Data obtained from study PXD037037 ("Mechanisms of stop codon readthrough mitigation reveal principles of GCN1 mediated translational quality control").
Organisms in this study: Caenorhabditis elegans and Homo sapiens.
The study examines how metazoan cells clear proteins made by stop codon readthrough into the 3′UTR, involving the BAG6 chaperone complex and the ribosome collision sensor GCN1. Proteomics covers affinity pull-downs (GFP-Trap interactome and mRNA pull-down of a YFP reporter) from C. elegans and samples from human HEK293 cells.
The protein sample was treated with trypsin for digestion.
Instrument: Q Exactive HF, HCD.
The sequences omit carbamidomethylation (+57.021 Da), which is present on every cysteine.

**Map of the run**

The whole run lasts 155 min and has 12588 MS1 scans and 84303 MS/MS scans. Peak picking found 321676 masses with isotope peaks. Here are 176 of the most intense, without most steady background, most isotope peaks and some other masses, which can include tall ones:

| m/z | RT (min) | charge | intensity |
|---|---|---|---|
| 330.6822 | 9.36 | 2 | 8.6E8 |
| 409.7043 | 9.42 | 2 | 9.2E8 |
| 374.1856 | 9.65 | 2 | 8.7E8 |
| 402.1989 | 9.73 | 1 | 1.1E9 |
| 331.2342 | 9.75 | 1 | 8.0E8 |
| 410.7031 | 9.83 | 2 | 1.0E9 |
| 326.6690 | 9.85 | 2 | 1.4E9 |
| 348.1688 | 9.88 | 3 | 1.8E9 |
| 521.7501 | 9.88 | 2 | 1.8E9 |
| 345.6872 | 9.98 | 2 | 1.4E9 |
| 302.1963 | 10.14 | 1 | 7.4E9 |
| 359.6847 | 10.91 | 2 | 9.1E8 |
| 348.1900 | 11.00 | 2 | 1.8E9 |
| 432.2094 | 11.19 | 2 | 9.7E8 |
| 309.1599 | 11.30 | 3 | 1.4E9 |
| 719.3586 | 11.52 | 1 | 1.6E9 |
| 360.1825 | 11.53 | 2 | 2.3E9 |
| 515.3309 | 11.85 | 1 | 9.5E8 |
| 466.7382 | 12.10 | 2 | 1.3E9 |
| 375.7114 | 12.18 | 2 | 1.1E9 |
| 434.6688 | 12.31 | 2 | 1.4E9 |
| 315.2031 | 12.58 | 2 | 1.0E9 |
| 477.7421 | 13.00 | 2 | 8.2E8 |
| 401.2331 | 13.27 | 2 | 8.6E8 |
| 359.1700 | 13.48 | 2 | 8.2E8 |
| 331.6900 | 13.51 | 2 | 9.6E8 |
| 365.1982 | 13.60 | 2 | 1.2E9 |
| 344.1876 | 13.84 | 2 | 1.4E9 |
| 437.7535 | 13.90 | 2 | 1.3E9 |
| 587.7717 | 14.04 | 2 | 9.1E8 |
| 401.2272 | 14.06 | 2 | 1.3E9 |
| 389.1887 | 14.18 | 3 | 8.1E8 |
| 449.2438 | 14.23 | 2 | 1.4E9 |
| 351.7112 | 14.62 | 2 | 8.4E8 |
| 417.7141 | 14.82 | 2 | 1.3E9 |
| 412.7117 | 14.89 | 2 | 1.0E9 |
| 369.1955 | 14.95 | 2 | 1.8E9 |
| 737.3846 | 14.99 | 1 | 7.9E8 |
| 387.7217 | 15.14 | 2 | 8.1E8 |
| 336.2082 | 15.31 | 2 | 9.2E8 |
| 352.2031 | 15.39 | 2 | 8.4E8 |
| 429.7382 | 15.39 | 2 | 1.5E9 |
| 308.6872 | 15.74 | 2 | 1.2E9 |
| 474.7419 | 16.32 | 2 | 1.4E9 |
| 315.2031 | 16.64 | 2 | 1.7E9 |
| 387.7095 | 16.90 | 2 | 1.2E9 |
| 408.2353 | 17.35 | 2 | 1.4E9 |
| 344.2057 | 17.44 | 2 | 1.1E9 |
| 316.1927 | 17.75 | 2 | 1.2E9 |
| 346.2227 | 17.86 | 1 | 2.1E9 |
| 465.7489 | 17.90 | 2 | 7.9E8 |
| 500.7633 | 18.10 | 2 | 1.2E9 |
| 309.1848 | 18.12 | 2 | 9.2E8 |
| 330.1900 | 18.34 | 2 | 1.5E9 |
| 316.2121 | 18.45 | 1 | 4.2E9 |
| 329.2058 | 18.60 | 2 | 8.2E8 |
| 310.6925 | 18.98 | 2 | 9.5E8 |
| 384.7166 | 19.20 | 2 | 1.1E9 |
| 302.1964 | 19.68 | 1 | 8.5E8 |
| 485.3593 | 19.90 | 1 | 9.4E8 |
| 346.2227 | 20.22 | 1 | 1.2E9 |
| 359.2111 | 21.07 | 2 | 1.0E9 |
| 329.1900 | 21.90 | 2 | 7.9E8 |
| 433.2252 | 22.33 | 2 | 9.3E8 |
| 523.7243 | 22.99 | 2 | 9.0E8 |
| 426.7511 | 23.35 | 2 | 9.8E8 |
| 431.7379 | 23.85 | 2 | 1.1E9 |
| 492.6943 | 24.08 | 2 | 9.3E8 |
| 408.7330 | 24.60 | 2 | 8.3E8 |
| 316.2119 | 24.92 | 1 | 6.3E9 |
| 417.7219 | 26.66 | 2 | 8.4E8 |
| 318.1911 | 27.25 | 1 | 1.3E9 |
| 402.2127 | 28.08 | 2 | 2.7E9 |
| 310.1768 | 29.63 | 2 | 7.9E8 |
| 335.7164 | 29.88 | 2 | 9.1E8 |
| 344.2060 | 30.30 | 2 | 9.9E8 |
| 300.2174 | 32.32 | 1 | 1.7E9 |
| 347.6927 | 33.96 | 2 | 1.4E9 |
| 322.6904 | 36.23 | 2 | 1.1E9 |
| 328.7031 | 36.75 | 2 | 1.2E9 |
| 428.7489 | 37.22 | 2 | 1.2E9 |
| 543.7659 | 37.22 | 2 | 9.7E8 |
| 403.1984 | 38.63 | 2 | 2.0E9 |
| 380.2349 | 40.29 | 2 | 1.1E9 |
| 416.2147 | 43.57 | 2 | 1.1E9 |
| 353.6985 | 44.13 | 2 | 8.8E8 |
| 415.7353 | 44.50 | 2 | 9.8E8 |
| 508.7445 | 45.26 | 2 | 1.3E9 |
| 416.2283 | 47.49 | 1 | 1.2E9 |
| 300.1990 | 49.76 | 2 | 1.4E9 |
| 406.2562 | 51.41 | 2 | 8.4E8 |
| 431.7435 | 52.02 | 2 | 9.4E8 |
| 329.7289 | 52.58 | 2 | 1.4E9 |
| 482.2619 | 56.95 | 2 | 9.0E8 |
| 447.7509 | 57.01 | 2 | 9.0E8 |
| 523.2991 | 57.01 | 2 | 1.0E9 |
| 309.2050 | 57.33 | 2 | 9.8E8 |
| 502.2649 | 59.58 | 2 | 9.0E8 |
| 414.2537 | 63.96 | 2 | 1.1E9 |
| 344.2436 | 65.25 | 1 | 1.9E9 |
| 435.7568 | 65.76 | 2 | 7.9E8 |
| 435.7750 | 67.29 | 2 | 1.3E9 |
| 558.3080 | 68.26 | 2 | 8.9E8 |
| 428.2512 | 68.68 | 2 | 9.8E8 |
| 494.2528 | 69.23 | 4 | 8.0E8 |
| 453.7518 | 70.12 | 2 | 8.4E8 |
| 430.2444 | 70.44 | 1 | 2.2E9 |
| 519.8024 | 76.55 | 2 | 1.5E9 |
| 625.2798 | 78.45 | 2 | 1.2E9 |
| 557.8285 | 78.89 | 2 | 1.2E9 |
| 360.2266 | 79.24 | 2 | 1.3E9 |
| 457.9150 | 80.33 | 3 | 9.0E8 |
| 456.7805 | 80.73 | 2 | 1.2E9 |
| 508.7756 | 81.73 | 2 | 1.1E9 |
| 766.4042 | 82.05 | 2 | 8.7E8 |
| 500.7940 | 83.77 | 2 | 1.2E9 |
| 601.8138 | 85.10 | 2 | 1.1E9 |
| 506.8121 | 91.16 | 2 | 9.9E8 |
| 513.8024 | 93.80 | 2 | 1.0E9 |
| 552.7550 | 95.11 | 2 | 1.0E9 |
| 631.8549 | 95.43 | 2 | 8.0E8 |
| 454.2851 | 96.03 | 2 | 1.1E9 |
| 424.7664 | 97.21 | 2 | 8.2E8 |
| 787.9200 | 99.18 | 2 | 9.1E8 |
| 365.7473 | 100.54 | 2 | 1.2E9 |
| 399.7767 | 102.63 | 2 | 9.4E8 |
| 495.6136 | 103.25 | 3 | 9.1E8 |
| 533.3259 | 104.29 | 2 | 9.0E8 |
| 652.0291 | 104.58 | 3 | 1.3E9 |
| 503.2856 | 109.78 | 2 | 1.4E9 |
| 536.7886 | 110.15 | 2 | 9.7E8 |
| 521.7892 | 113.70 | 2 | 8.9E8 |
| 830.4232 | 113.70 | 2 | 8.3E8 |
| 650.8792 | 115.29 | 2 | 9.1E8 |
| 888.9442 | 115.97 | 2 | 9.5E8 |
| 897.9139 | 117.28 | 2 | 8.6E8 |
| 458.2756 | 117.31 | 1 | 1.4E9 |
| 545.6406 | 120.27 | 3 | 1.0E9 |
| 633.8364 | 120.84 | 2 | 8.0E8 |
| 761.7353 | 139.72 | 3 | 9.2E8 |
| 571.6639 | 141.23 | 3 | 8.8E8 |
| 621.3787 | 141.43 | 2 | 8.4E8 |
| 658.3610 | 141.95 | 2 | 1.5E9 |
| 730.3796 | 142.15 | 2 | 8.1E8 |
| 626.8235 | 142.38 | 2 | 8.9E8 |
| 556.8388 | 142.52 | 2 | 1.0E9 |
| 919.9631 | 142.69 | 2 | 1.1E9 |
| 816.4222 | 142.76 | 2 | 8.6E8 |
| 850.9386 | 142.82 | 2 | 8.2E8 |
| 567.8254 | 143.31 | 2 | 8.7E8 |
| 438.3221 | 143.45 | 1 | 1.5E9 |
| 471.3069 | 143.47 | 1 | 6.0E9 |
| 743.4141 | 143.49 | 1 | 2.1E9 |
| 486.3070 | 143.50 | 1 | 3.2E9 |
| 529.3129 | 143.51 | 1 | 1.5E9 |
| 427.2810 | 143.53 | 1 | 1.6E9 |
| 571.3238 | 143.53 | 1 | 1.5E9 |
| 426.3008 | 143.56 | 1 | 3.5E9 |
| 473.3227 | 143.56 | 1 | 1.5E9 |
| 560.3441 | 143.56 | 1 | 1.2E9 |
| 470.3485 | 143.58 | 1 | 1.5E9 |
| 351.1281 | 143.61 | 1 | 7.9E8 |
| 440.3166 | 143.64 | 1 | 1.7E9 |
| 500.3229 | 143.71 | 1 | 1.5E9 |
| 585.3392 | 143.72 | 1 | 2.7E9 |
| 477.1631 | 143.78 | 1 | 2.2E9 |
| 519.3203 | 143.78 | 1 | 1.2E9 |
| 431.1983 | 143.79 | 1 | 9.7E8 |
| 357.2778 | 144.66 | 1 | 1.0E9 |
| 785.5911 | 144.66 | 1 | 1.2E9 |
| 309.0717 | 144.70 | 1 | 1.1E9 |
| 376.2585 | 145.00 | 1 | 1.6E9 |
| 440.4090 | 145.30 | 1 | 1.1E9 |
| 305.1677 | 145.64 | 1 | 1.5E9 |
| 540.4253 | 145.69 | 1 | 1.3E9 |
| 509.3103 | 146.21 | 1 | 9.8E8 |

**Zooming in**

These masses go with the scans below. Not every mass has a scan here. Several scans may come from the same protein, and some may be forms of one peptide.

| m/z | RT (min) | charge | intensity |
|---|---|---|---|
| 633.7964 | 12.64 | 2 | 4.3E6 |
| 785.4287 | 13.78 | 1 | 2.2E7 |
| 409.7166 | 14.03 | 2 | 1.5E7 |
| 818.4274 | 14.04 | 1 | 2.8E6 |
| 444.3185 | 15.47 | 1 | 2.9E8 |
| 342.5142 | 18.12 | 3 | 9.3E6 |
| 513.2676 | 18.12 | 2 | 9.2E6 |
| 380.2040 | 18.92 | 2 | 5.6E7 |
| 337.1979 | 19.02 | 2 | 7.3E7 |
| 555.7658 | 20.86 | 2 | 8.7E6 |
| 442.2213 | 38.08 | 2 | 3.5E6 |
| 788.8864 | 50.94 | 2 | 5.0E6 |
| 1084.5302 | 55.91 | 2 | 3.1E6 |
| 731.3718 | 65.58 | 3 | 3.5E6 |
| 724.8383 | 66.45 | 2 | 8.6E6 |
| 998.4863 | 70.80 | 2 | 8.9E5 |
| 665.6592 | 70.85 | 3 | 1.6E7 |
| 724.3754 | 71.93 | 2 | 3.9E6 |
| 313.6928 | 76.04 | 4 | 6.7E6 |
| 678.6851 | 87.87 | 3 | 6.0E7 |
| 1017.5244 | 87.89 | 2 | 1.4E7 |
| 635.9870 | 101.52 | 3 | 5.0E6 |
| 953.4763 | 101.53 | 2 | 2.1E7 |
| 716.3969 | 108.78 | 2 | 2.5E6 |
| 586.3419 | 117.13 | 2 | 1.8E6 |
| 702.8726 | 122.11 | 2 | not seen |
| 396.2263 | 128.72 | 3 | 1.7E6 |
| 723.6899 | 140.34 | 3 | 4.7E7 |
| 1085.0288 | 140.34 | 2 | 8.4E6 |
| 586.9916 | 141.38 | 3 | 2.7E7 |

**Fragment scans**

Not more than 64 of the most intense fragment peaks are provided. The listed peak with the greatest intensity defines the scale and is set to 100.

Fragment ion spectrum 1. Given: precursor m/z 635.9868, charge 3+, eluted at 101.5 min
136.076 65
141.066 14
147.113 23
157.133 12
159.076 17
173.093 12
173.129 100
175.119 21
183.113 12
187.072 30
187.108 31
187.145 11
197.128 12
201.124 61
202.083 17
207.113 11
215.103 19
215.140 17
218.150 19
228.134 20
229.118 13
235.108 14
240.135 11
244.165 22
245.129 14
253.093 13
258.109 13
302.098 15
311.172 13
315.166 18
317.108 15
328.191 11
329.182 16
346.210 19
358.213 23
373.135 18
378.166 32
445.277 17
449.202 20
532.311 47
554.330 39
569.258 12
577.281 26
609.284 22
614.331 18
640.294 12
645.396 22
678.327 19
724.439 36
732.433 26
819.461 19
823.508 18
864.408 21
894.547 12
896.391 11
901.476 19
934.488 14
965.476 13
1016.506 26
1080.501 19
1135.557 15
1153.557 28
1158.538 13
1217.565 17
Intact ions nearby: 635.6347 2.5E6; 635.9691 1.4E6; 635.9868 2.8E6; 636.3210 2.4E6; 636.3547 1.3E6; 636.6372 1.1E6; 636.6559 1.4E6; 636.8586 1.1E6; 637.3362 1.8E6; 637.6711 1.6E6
Fragment matches: 201.12: y2-NH3, 532.31: y5, 187.07: b2, 732.43: y7, 147.11: y1, 645.40: y6, 218.15: y2, 346.21: y3, 819.46: y8, 315.17: int ISN, 373.14: b4, 159.08: a2, 445.28: y4, 329.18: y3-NH3, 317.11: int SND, 1135.56: y11, 302.10: int DAD, 934.49: y9, 258.11: b3, 569.26: b6-H2O, 640.29: b7-H2O
Plausible peptides:
1. ADADLTAISNDSSLSVQAK 0.99

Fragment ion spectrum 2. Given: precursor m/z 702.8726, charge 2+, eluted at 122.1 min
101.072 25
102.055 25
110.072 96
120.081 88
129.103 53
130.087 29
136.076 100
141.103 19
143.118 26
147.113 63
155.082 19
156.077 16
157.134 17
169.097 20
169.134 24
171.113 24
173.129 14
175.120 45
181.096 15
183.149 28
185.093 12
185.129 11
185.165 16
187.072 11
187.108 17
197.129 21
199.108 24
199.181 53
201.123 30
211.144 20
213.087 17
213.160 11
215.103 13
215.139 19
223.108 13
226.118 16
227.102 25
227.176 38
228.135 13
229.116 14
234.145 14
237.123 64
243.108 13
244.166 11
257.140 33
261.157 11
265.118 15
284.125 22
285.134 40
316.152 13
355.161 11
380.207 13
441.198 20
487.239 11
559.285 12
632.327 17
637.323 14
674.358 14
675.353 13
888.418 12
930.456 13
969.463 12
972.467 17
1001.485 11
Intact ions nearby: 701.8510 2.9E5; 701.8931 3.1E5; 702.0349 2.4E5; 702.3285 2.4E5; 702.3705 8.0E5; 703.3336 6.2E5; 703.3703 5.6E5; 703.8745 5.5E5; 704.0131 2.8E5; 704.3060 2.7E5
Fragment matches: 110.07: immonium H, 120.08: immonium F, 147.11: y1, 129.10: y1-H2O, 285.13: b2, 257.14: a2, 130.09: y1-NH3, 101.07: immonium Q, 234.15: y2, 380.21: b3-H2O, 930.46: b8
Plausible peptides:
1. HFLDFAQALQSK 0.90

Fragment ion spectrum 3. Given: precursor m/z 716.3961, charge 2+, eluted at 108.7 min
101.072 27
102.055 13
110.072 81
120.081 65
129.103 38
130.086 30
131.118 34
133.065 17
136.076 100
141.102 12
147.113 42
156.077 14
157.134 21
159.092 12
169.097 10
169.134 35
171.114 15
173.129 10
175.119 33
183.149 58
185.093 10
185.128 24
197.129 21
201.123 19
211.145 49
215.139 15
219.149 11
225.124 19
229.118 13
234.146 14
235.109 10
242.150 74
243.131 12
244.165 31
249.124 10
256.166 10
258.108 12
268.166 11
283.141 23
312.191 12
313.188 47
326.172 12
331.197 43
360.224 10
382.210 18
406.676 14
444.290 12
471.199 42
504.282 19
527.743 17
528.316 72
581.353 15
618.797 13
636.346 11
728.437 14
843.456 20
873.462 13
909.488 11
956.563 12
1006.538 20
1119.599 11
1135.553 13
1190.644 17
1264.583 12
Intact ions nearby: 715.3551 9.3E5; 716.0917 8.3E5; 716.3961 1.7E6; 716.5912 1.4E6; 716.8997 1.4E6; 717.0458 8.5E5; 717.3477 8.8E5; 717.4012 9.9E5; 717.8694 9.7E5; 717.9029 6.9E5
Fragment matches: 136.08: immonium Y, 242.15: b2, 528.32: y5, 313.19: b3, 147.11: y1, 129.10: y1-H2O, 130.09: y1-NH3, 101.07: immonium Q, 283.14: int PAN, 843.46: y8, 225.12: b2-NH3, 382.21: int PANV, 1190.64: y11, 728.44: y7, 1119.60: y10, 360.22: y3
Plausible peptides:
1. IQAYLN[Deamidated]SLPANVK 0.99

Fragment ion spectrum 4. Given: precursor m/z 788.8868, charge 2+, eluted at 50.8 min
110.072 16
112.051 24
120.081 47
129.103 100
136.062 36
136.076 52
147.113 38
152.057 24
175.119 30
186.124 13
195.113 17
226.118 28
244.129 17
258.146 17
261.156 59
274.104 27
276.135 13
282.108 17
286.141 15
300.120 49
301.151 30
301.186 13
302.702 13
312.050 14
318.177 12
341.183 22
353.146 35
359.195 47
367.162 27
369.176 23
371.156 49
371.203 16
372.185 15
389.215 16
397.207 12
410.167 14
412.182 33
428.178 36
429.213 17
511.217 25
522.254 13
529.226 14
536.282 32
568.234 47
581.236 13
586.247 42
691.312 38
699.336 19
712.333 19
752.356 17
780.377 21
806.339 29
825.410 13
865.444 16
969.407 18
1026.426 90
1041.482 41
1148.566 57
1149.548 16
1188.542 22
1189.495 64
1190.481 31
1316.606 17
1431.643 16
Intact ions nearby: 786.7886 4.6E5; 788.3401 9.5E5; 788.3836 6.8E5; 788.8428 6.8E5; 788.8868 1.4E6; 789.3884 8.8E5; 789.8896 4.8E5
Fragment matches: 129.10: y1-H2O, 261.16: y2, 1148.57: y10, 120.08: immonium F, 1041.48: b10, 147.11: y1, 412.18: b4-NH3, 536.28: y4, 301.15: b3, 1188.54: b11, 780.38: precursor-NH3^2+, 712.33: b7, 752.36: y6, 244.13: y2-NH3, 429.21: b4, 1316.61: b12, 389.22: y3, 865.44: y7, 371.20: y3-H2O, 1431.64: y13-NH3, 372.19: y3-NH3, 825.41: b8, 186.12: b2, 397.21: int PGEL
Plausible peptides:
1. KGDQPGELSEFQNK 0.99

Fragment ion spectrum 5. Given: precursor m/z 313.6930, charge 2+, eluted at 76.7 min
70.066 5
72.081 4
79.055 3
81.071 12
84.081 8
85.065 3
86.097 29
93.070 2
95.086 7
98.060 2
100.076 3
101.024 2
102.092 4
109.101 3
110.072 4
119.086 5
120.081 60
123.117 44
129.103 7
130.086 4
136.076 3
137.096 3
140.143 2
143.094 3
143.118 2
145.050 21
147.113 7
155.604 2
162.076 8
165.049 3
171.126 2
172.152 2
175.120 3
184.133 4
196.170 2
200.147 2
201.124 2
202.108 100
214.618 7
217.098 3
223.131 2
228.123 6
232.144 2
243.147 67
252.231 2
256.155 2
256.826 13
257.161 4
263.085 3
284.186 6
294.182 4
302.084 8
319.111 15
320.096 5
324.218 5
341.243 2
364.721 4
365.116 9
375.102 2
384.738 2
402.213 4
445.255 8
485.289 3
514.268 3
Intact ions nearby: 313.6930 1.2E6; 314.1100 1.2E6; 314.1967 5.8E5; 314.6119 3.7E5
Fragment matches: nothing assigned
Plausible peptides: none found

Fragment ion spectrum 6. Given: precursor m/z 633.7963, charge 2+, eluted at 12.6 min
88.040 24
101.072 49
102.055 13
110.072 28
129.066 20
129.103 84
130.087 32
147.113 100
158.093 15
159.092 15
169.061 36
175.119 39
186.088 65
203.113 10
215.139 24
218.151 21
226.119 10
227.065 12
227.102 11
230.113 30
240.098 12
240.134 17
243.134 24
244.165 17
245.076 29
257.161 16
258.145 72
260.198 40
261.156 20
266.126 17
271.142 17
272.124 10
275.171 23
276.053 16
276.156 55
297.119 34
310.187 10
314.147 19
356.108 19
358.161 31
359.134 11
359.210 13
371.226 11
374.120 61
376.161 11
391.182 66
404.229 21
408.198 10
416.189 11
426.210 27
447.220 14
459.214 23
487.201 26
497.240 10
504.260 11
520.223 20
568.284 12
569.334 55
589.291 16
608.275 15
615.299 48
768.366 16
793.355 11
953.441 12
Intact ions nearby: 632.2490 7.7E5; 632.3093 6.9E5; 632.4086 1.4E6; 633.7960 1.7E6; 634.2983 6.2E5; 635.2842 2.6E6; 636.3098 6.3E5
Fragment matches: 186.09: b2, 101.07: immonium Q, 169.06: b2-NH3, 297.12: b3-NH3, 110.07: immonium H, 426.21: y4, 314.15: b3, 271.14: y3-H2O, 768.37: y8, 158.09: a2, 102.06: immonium E, 953.44: y10, 568.28: y6, 497.24: y5, 272.12: y3-NH3, 408.20: y4-H2O
Plausible peptides:
1. GQQGQAEAAHQAA 0.99

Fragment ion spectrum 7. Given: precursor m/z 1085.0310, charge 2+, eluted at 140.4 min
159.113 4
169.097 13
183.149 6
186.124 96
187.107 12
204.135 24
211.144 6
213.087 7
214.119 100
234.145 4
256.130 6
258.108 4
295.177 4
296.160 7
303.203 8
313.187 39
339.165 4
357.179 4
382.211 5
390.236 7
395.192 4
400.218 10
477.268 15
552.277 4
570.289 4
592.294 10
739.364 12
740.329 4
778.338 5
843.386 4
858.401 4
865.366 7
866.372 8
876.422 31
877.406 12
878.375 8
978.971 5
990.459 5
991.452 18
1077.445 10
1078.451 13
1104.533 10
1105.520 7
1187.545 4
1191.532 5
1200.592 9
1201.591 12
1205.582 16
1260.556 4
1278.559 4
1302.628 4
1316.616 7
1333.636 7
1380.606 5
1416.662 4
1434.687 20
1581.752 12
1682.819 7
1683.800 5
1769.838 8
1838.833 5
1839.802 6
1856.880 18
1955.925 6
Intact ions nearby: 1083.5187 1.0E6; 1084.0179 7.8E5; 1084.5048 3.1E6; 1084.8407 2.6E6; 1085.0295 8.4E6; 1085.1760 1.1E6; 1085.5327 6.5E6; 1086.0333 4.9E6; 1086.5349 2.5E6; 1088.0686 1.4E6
Fragment matches: 214.12: b2, 186.12: a2, 313.19: b3, 876.42: y8, 204.14: y2, 1434.69: y13, 991.45: y9, 1856.88: y17, 1205.58: y11, 477.27: y5, 1581.75: y14, 187.11: y2-NH3, 739.36: y7, 592.29: y6, 400.22: b4, 1104.53: y10, 1769.84: y16, 303.20: y3, 1682.82: y15, 296.16: b3-NH3, 1316.62: y12-NH3, 1333.64: y12, 390.24: y4, 1955.93: y18, 382.21: b4-H2O, 295.18: b3-H2O, 570.29: b6-H2O
Plausible peptides:
1. NVVSSTFTQTLDHFDSSVGK 0.99

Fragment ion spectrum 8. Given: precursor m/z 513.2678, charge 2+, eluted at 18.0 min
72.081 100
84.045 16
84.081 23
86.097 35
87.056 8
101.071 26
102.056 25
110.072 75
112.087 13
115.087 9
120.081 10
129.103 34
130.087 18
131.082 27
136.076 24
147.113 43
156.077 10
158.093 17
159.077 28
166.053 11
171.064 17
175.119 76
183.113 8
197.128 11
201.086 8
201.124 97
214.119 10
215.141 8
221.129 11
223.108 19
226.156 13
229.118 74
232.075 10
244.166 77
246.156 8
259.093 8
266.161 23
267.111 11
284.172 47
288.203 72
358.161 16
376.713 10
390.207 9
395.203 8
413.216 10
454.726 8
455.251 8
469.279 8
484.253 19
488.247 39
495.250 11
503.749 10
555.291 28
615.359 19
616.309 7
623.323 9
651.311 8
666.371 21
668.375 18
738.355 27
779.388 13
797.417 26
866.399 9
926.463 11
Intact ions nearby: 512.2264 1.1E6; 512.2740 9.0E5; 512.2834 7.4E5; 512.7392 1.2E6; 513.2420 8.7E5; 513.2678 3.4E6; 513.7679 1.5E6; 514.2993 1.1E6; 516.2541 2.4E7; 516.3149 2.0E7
Fragment matches: 72.08: immonium V, 201.12: a2, 110.07: immonium H, 229.12: b2, 284.17: y2, 147.11: y1, 86.10: immonium L/I, 129.10: y1-H2O, 555.29: y5, 797.42: y7, 102.06: immonium E, 84.08: immonium K-NH3, 266.16: y2-H2O, 484.25: y4, 668.38: y6, 130.09: y1-NH3, 84.05: immonium E-H2O, 358.16: b3, 926.46: y8, 267.11: int EH, 413.22: y3, 390.21: y7-H2O^2+, 259.09: int EE, 395.20: y3-H2O, 454.73: y8-H2O^2+, 201.09: int AE
Plausible peptides:
1. VEELAAEHK 0.99

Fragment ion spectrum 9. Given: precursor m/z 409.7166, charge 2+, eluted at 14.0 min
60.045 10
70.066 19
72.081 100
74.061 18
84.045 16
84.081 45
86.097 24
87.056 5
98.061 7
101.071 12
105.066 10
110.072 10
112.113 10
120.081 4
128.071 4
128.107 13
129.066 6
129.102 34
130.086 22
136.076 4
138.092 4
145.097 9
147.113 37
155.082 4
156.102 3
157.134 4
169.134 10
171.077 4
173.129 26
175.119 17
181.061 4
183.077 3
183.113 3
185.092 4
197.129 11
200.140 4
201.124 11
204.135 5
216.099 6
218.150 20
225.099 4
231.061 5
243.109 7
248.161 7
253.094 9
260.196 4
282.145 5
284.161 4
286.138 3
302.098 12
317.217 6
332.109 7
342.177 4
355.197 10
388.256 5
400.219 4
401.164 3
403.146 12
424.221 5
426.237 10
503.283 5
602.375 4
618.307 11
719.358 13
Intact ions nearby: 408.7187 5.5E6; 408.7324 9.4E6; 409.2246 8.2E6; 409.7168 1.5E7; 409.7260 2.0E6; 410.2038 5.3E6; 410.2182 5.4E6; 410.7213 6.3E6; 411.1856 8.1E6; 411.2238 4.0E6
Fragment matches: 72.08: immonium V, 84.08: immonium K-NH3, 147.11: y1, 129.10: y1-H2O, 173.13: a2, 130.09: y1-NH3, 218.15: y2, 74.06: immonium T, 719.36: y7, 302.10: int DDA, 403.15: int TDDA, 201.12: b2, 618.31: y6, 332.11: int TDD, 317.22: y3, 388.26: y4, 503.28: y5, 200.14: y2-H2O, 183.11: b2-H2O, 401.16: int DDAV, 286.14: int DAV
Plausible peptides:
1. VTDDAVAK 0.99

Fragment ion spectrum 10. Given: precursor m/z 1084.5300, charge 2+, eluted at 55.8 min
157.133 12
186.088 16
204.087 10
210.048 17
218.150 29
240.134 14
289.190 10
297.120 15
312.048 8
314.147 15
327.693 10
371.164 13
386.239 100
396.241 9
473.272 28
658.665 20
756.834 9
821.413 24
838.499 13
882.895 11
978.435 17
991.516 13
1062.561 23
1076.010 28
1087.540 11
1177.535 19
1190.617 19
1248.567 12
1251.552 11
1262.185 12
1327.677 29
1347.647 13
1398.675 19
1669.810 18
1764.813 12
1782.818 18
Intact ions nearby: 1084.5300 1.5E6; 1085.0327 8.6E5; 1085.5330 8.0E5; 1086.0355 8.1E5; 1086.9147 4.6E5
Compared with scan 6, this peptide measures about 901.47 Da heavier. The peaks in common include that scan's b2 and b3. Moved by the same mass: scan 6's y4 to 1327.68 (y13 here), y8 to 1669.81 (y17 here).
Fragment matches: 386.24: y4, 1327.68: y13, 218.15: y2, 1076.01: precursor-NH3^2+, 473.27: y5, 821.41: y8, 1062.56: y11, 1177.54: b12, 1190.62: y12, 1782.82: b18, 1669.81: y17, 978.44: b10, 186.09: b2, 297.12: b3-NH3, 314.15: b3, 240.13: int PAA, 371.16: b4, 1347.65: b14, 991.52: y10, 1764.81: b18-H2O, 1248.57: b13, 882.90: b18-H2O^2+, 289.19: y3
Plausible peptides:
1. GQQGQAEAAHQAAVSNFSPAAK 0.99

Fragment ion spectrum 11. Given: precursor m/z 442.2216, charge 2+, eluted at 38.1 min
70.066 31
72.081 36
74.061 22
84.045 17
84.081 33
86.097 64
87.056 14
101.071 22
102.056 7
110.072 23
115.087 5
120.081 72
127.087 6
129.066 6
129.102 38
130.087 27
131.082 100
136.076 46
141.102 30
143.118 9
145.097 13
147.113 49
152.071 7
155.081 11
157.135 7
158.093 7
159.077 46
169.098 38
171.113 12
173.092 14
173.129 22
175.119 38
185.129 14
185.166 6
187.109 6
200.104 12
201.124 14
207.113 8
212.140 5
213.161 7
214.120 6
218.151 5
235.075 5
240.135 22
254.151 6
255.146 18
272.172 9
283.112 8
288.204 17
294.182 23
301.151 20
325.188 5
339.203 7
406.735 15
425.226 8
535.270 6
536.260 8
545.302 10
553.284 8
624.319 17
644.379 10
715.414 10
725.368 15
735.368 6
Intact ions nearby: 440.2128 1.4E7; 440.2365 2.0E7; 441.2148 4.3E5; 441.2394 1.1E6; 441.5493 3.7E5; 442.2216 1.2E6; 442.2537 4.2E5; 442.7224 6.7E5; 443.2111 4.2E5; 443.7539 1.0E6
Fragment matches: 131.08: a2, 120.08: immonium F, 147.11: y1, 159.08: b2, 129.10: y1-H2O, 84.08: immonium K-NH3, 130.09: y1-NH3, 294.18: y2, 101.07: immonium Q, 74.06: immonium T, 301.15: int TAQ, 624.32: y5, 84.05: immonium Q-NH3, 725.37: y6, 425.23: y3, 536.26: y4-NH3, 553.28: y4, 535.27: y4-H2O
Plausible peptides:
1. SATAQMFK 0.99

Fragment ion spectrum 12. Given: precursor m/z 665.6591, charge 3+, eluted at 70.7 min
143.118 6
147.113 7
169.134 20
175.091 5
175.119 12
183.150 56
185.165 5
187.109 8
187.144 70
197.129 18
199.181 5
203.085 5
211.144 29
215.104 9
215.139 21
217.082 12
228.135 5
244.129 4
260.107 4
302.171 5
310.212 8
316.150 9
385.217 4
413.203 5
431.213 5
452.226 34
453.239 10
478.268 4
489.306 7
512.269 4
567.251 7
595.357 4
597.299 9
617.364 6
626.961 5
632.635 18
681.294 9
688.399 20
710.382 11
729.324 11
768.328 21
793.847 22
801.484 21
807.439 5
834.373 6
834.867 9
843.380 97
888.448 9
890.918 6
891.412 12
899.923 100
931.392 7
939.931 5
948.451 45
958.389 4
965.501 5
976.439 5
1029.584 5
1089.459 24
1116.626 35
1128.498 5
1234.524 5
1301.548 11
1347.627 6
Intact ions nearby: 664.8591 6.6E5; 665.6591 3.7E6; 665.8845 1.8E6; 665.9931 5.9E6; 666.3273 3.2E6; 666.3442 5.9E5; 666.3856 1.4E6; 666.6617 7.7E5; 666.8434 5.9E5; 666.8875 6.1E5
Fragment matches: 899.92: y15^2+, 843.38: y14^2+, 183.15: int PL-CO, 948.45: y16^2+, 452.23: y3, 211.14: int PL, 1089.46: y9, 793.85: y13^2+, 768.33: y6, 169.13: a2, 632.64: y16^3+, 197.13: b2, 891.41: y15-NH3^2+, 175.12: y1, 729.32: y12^2+, 1301.55: y11, 681.29: y5, 834.87: y14-NH3^2+, 310.21: b3, 931.39: y7, 567.25: y4, 834.37: y14-H2O^2+, 890.92: y15-H2O^2+, 939.93: y16-NH3^2+, 595.36: int PLVER, 385.22: int VER
Plausible peptides:
1. VPLVERPDGTYSNDYNR 0.99

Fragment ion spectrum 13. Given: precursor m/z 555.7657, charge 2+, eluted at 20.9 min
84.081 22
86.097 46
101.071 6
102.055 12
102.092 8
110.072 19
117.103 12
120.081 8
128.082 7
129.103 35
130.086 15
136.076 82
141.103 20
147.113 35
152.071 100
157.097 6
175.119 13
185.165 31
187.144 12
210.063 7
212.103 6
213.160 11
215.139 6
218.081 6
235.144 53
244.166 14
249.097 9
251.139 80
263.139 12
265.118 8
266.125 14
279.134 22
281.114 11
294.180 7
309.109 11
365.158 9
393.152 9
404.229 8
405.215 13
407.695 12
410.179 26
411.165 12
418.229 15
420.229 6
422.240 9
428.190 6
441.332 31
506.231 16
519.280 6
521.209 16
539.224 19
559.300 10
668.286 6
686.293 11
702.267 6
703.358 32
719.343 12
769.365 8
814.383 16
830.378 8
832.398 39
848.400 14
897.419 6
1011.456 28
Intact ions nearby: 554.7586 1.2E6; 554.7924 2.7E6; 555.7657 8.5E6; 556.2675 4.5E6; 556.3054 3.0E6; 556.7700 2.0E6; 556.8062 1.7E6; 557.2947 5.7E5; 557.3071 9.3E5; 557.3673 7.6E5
Fragment matches: nothing assigned
Plausible peptides: unassigned

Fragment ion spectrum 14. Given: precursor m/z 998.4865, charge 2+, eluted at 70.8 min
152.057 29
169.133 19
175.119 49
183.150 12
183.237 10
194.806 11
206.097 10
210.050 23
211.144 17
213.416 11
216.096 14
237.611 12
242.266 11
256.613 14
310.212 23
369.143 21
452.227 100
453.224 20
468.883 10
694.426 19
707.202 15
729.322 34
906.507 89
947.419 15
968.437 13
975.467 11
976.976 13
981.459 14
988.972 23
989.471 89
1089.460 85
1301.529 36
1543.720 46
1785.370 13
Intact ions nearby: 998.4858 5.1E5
Fragment matches: 452.23: y3, 906.51: b8, 989.47: precursor-NH3^2+, 1089.46: y9, 175.12: y1, 1543.72: b14, 1301.53: y11, 729.32: y12^2+, 310.21: b3, 988.97: precursor-H2O^2+, 169.13: a2, 694.43: b6, 211.14: int PL, 183.15: int PL-CO
Plausible peptides:
1. VPLVERPDGTYSNDYNR via the M+1 peak 0.90

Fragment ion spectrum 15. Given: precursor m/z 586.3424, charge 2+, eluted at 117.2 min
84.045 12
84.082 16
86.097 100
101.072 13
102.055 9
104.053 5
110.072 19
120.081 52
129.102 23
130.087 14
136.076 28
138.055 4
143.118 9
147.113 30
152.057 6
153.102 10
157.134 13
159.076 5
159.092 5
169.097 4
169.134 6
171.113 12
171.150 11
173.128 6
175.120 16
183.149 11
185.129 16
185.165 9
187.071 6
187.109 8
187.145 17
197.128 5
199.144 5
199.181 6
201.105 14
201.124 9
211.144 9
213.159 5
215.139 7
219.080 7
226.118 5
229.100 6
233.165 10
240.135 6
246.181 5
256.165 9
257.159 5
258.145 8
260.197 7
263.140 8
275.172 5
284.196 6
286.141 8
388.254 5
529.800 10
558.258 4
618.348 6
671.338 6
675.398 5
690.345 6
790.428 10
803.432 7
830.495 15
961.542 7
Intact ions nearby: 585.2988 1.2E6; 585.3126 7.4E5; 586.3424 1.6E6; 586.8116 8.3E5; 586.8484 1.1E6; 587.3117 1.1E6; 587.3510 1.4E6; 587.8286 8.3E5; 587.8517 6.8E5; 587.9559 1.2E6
Fragment matches: 86.10: immonium L/I, 147.11: y1, 129.10: y1-H2O, 84.08: immonium K-NH3, 830.50: y7, 130.09: y1-NH3, 101.07: immonium Q, 84.05: immonium E-H2O, 183.15: a2, 529.80: y9^2+, 211.14: b2, 102.06: immonium E, 258.15: y2-NH3, 961.54: y8, 671.34: b6, 104.05: immonium M, 275.17: y2, 388.25: y3, 257.16: y2-H2O, 558.26: int PMSIE
Plausible peptides:
1. IPMSIEIIQK 0.99

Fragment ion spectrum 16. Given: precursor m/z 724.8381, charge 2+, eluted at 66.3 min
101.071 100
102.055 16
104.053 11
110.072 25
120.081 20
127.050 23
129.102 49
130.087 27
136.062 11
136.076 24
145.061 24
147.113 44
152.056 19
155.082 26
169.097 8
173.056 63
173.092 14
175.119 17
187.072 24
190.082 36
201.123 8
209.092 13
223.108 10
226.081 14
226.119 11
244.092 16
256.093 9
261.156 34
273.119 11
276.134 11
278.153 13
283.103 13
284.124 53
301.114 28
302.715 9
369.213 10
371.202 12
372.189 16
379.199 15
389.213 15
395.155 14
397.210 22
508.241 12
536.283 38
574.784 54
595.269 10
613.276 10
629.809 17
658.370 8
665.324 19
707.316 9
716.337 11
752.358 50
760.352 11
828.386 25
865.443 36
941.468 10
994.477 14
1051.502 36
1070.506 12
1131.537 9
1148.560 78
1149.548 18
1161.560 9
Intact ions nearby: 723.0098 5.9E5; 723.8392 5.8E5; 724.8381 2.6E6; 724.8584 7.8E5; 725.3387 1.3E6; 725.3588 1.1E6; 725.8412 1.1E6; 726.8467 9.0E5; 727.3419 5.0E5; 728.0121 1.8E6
Relative to scan 4, this peptide measures about 128.10 Da lighter. Recurring here: that scan's y1, y2, y3, y4, y6, y7 and y10. Shifted by that mass: that scan's b3 to 173.06 (b2 here), b4 to 301.11 (b3 here).
Fragment matches: 101.07: immonium Q, 1148.56: y10, 173.06: b2, 574.78: y10^2+, 284.12: int PGE, 752.36: y6, 129.10: y1-H2O, 147.11: y1, 536.28: y4, 865.44: y7, 1051.50: y9, 261.16: y2, 301.11: b3, 130.09: y1-NH3, 155.08: int PG, 145.06: a2, 187.07: int GE, 397.21: int PGEL, 120.08: immonium F, 665.32: y5, 629.81: y11-H2O^2+, 244.09: int DQ, 372.19: y3-NH3, 102.06: immonium E, 389.21: y3, 994.48: y8, 283.10: b3-H2O, 371.20: y3-H2O, 226.12: int QP, 276.13: int FQ, 273.12: a3, 1131.54: y10-NH3, 201.12: int LS
Plausible peptides:
1. GDQPGELSEFQNK 0.99

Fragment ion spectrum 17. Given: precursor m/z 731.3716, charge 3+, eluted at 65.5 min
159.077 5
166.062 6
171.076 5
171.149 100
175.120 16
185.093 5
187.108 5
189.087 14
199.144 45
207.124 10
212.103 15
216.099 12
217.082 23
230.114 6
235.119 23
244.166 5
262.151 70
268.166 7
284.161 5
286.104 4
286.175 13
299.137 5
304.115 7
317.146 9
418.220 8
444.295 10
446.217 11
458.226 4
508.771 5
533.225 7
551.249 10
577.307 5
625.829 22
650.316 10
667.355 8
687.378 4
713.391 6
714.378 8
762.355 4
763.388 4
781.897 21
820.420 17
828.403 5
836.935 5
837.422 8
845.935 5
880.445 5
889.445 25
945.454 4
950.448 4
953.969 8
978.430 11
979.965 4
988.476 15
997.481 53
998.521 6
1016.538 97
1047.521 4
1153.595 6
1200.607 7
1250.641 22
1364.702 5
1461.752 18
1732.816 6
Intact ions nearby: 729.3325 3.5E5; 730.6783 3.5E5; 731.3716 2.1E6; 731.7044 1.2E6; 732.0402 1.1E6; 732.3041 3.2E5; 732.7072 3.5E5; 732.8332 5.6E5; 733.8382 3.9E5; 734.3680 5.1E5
Fragment matches: 171.15: a2, 1016.54: y10, 262.15: y2, 997.48: y19^2+, 199.14: b2, 889.45: y17^2+, 217.08: int SE, 235.12: int PH, 1250.64: y12, 625.83: y12^2+, 781.90: y15^2+, 1461.75: y14, 820.42: y8, 175.12: y1, 212.10: int PN, 988.48: y19-H2O^2+, 189.09: int SE-CO, 286.18: b3, 216.10: int SQ, 446.22: int PNPH, 207.12: int PH-CO, 551.25: y5, 650.32: y6, 317.15: y6-NH3^2+, 837.42: y16-NH3^2+, 953.97: y18^2+, 304.12: int SES, 533.23: y5-H2O, 268.17: b3-H2O, 1153.60: y11, 998.52: y10-H2O, 230.11: int QT, 880.45: y17-H2O^2+, 845.94: y16^2+, 187.11: int VS, 828.40: b8, 508.77: y10^2+, 577.31: y11^2+, 836.94: y16-H2O^2+, 1364.70: y13, 286.10: int SES-H2O, 945.45: y18-NH3^2+, 763.39: y7
Plausible peptides:
1. VVSESQTPNPHPVGIVSSDSR 0.99

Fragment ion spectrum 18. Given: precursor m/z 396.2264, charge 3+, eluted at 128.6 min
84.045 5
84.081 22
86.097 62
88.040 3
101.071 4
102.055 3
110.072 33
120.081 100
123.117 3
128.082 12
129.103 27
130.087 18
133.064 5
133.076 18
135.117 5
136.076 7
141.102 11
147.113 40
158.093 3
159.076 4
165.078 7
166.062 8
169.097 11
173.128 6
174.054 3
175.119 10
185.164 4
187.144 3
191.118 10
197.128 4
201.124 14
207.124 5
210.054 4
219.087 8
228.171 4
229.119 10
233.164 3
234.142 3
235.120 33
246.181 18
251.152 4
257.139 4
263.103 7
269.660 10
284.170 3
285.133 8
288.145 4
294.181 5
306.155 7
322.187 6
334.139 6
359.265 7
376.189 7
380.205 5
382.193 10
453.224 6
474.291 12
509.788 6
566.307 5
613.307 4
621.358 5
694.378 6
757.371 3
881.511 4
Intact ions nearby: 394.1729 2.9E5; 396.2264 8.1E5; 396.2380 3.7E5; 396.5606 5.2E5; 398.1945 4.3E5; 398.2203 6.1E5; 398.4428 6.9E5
Fragment matches: 120.08: immonium F, 86.10: immonium L/I, 147.11: y1, 235.12: int PH, 110.07: immonium H, 129.10: y1-H2O, 84.08: immonium K-NH3, 130.09: y1-NH3, 246.18: y2, 201.12: int DI-CO, 474.29: y4, 141.10: a2, 169.10: b2, 229.12: int DI, 285.13: int HF, 263.10: int FD, 306.16: b3, 359.27: y3, 376.19: int LFD, 509.79: y8^2+, 453.22: b4, 621.36: y5, 566.31: b5, 207.12: int PH-CO, 257.14: int HF-CO, 228.17: y2-H2O, 288.15: b3-H2O, 881.51: y7, 88.04: immonium D
Plausible peptides:
1. APHFLFDIVK 0.99

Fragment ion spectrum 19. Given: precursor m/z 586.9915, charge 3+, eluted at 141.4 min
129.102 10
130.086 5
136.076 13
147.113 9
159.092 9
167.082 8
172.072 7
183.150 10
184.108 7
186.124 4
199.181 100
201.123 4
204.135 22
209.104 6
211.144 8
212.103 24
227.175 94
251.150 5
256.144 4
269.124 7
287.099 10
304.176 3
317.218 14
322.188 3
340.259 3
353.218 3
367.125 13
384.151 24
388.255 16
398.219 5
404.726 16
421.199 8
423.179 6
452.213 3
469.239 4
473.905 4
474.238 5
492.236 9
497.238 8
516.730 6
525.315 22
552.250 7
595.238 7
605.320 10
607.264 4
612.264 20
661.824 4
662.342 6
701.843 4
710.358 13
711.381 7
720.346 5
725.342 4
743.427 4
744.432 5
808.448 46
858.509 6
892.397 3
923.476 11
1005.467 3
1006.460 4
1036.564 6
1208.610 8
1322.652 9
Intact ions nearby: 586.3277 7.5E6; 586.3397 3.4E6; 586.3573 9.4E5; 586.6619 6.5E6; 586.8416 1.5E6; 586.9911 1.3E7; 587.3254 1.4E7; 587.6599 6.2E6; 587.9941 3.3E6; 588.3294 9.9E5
Fragment matches: 199.18: a2, 227.18: b2, 808.45: y7, 212.10: int PN, 384.15: int PNGD, 525.32: y5, 204.14: y2, 612.26: int PNGDID, 388.26: y4, 404.73: y7^2+, 317.22: y3, 710.36: y13^2+, 923.48: y8, 605.32: int PWHAL, 129.10: y1-H2O, 183.15: int LP-CO, 287.10: int NGD, 159.09: immonium W, 147.11: y1, 492.24: int PWHA, 1322.65: y12, 497.24: int PNGDI, 211.14: int LP, 1208.61: y11, 421.20: int PWH, 172.07: int NG, 269.12: int PNG, 184.11: int PN-CO, 209.10: int HA, 1036.56: y9, 662.34: int PWHALG, 474.24: y13^3+ M+1, 130.09: y1-NH3, 661.82: y12^2+, 186.12: y2-H2O, 473.91: y13^3+, 701.84: y13-NH3^2+, 322.19: int HAL, 340.26: b3
Plausible peptides:
1. ILLPNGDIDPWHALGK 0.99

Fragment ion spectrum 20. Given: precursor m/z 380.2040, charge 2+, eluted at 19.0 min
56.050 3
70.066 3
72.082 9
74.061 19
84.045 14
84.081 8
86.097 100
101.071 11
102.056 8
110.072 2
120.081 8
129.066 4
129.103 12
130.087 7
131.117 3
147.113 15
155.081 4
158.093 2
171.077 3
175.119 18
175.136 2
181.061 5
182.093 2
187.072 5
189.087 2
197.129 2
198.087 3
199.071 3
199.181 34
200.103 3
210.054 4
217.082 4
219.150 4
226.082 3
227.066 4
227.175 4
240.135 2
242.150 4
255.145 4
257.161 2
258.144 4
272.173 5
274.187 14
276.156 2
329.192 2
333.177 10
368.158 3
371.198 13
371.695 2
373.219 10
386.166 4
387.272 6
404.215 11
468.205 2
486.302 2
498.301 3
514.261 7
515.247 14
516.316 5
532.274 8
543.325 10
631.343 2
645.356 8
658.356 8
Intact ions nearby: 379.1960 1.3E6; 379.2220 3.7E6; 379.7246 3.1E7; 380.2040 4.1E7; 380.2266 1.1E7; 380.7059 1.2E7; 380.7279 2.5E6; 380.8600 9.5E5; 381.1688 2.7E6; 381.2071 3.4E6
Fragment matches: 86.10: immonium L/I, 147.11: y1, 84.05: immonium E-H2O, 371.20: precursor-H2O^2+, 129.10: y1-H2O, 101.07: a2, 404.22: y3, 102.06: immonium E, 84.08: immonium K-NH3, 130.09: y1-NH3, 129.07: b2, 258.14: y2-H2O, 242.15: b3, 631.34: y5, 276.16: y2, 371.70: precursor-NH3^2+
Plausible peptides:
1. AGLNQEK 0.60

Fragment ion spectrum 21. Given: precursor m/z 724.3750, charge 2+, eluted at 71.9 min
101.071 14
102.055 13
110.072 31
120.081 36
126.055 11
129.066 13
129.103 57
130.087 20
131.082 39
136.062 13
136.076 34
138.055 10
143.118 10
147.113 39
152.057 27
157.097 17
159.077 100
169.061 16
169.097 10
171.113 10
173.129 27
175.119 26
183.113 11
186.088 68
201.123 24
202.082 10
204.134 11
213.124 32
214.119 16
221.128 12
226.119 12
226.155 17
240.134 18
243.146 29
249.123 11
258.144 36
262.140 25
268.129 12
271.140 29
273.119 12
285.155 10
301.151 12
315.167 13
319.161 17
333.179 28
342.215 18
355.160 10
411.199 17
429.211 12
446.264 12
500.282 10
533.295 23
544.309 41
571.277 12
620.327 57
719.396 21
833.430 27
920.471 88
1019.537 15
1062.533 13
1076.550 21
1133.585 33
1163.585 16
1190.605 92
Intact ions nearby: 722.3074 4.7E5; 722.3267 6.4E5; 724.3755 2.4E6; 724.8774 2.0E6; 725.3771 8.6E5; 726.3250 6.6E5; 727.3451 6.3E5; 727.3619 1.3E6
Fragment matches: nothing assigned
Plausible peptides: unassigned

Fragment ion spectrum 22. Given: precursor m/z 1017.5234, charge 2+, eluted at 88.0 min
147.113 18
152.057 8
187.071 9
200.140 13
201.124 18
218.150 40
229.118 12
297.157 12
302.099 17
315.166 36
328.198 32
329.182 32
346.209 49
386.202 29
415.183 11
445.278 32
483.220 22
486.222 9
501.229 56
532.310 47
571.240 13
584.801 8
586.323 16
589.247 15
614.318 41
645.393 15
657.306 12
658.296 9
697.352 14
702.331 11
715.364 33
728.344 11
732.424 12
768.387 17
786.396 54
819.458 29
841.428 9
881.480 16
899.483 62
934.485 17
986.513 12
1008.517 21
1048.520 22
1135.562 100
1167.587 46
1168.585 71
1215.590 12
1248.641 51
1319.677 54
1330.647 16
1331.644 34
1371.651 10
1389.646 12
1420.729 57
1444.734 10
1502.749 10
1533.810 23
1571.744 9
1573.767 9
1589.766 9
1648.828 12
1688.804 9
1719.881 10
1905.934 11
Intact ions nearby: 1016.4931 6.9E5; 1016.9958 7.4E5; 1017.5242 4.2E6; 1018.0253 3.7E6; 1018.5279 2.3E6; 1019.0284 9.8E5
Compared with scan 1, the neutral mass is about 128.09 Da heavier. Recurring here: scan 1's y3, y4, y5, y6, y7, y8, y9 and y11. Shifted by that mass: scan 1's b2 to 315.17 (b3 here), b3 to 386.20 (b4 here), b4 to 501.23 (b5 here).
Fragment matches: 1135.56: y11, 899.48: b9, 1420.73: y14, 501.23: b5, 1319.68: y13, 786.40: b8, 1248.64: y12, 346.21: y3, 532.31: y5, 614.32: b6, 218.15: y2, 315.17: b3, 715.36: b7, 329.18: y3-NH3, 328.20: y3-H2O, 445.28: y4, 819.46: y8, 386.20: b4, 1533.81: y15, 483.22: b5-H2O, 1048.52: y10, 1008.52: precursor-H2O^2+, 147.11: y1, 201.12: y2-NH3, 934.49: y9, 768.39: b8-H2O, 302.10: int DAD, 586.32: a6, 881.48: b9-H2O, 645.39: y6, 697.35: b7-H2O, 200.14: b2, 1215.59: b12, 1389.65: b14, 732.42: y7, 297.16: b3-H2O, 1648.83: y16, 229.12: int DL, 986.51: b10, 1905.93: y19, 415.18: int DADL, 1502.75: b15, 1371.65: b14-H2O, 1719.88: y17, 1589.77: b16, 187.07: int AD, 1571.74: b16-H2O
Plausible peptides:
1. KADADLTAISNDSSLSVQAK 0.99

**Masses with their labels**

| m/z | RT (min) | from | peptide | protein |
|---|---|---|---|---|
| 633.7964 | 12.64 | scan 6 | GQQGQAEAAHQAA | srlf-1 |
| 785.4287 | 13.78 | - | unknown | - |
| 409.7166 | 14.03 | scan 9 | VTDDAVAK | T24H10.1 |
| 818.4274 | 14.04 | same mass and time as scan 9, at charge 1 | VTDDAVAK | T24H10.1 |
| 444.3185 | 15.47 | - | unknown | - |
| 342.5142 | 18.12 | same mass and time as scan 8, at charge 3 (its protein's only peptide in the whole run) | VEELAAEHK | trx-4 (rests on one peptide) |
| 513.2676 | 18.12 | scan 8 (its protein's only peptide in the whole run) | VEELAAEHK | trx-4 (rests on one peptide) |
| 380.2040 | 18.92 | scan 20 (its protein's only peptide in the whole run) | AGLNQEK (uncertain) | duxl-1, if the peptide is right (rests on one peptide) |
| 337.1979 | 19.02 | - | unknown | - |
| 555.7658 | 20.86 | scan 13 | unknown | - |
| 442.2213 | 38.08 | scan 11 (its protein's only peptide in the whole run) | SATAQMFK | thn-2 (rests on one peptide) |
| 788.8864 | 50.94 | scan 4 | KGDQPGELSEFQNK | nduf-11 |
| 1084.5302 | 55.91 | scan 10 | GQQGQAEAAHQAAVSNFSPAAK | srlf-1 |
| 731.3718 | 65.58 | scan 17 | VVSESQTPNPHPVGIVSSDSR | Choline/carnitine acyltransferase domain-containing protein (Q17499) |
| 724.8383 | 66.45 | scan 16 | GDQPGELSEFQNK | nduf-11 |
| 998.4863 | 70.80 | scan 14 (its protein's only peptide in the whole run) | VPLVERPDGTYSNDYNR via the M+1 peak | inx-15 (rests on one peptide) |
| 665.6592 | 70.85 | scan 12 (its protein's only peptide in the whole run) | VPLVERPDGTYSNDYNR | inx-15 (rests on one peptide) |
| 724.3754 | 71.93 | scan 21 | unknown | - |
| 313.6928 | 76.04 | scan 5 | unknown | - |
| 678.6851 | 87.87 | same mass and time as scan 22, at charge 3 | KADADLTAISNDSSLSVQAK | srlf-1 |
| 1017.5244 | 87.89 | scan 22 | KADADLTAISNDSSLSVQAK | srlf-1 |
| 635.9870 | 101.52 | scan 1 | ADADLTAISNDSSLSVQAK | srlf-1 |
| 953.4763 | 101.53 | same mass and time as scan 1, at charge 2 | ADADLTAISNDSSLSVQAK | srlf-1 |
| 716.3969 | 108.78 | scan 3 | IQAYLN[Deamidated]SLPANVK | srlf-1 |
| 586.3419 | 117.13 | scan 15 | IPMSIEIIQK | T24H10.1 |
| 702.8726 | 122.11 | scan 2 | HFLDFAQALQSK | Choline/carnitine acyltransferase domain-containing protein (Q17499) |
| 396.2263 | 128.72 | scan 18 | APHFLFDIVK | Phenazine biosynthesis-like domain-containing protein (G5EG50) |
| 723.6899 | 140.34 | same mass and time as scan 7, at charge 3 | NVVSSTFTQTLDHFDSSVGK | K12H4.7 |
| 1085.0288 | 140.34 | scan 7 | NVVSSTFTQTLDHFDSSVGK | K12H4.7 |
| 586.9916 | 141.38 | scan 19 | ILLPNGDIDPWHALGK | K12H4.7 |

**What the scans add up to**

- Scans 1, 3, 6, 10 and 22: 5 peptides of SXP/RAL-2 family protein Ani s 5-like cation-binding domain-containing protein (srlf-1, Q17698). These scans cover residues 85-126 and 130-142 of its 151 residues.
- Scans 2 and 17: 2 peptides of Choline/carnitine acyltransferase domain-containing protein (B0395.3, Q17499). These scans cover residues 36-47 and 221-241 of its 614 residues.
- Scans 4 and 16: 2 peptides of Complex I-B14.7 (nduf-11, Q17512). These scans cover residues 92-105 of its 327 residues.
- Scans 7 and 19: 2 peptides of Putative serine protease K12H4.7 (K12H4.7, P34528). These scans cover residues 57-76 and 444-459 of its 510 residues.
- Scans 9 and 15: 2 peptides of Putative transcription elongation factor S-II (T24H10.1, P52652). These scans cover residues 38-47 and 61-68 of its 308 residues.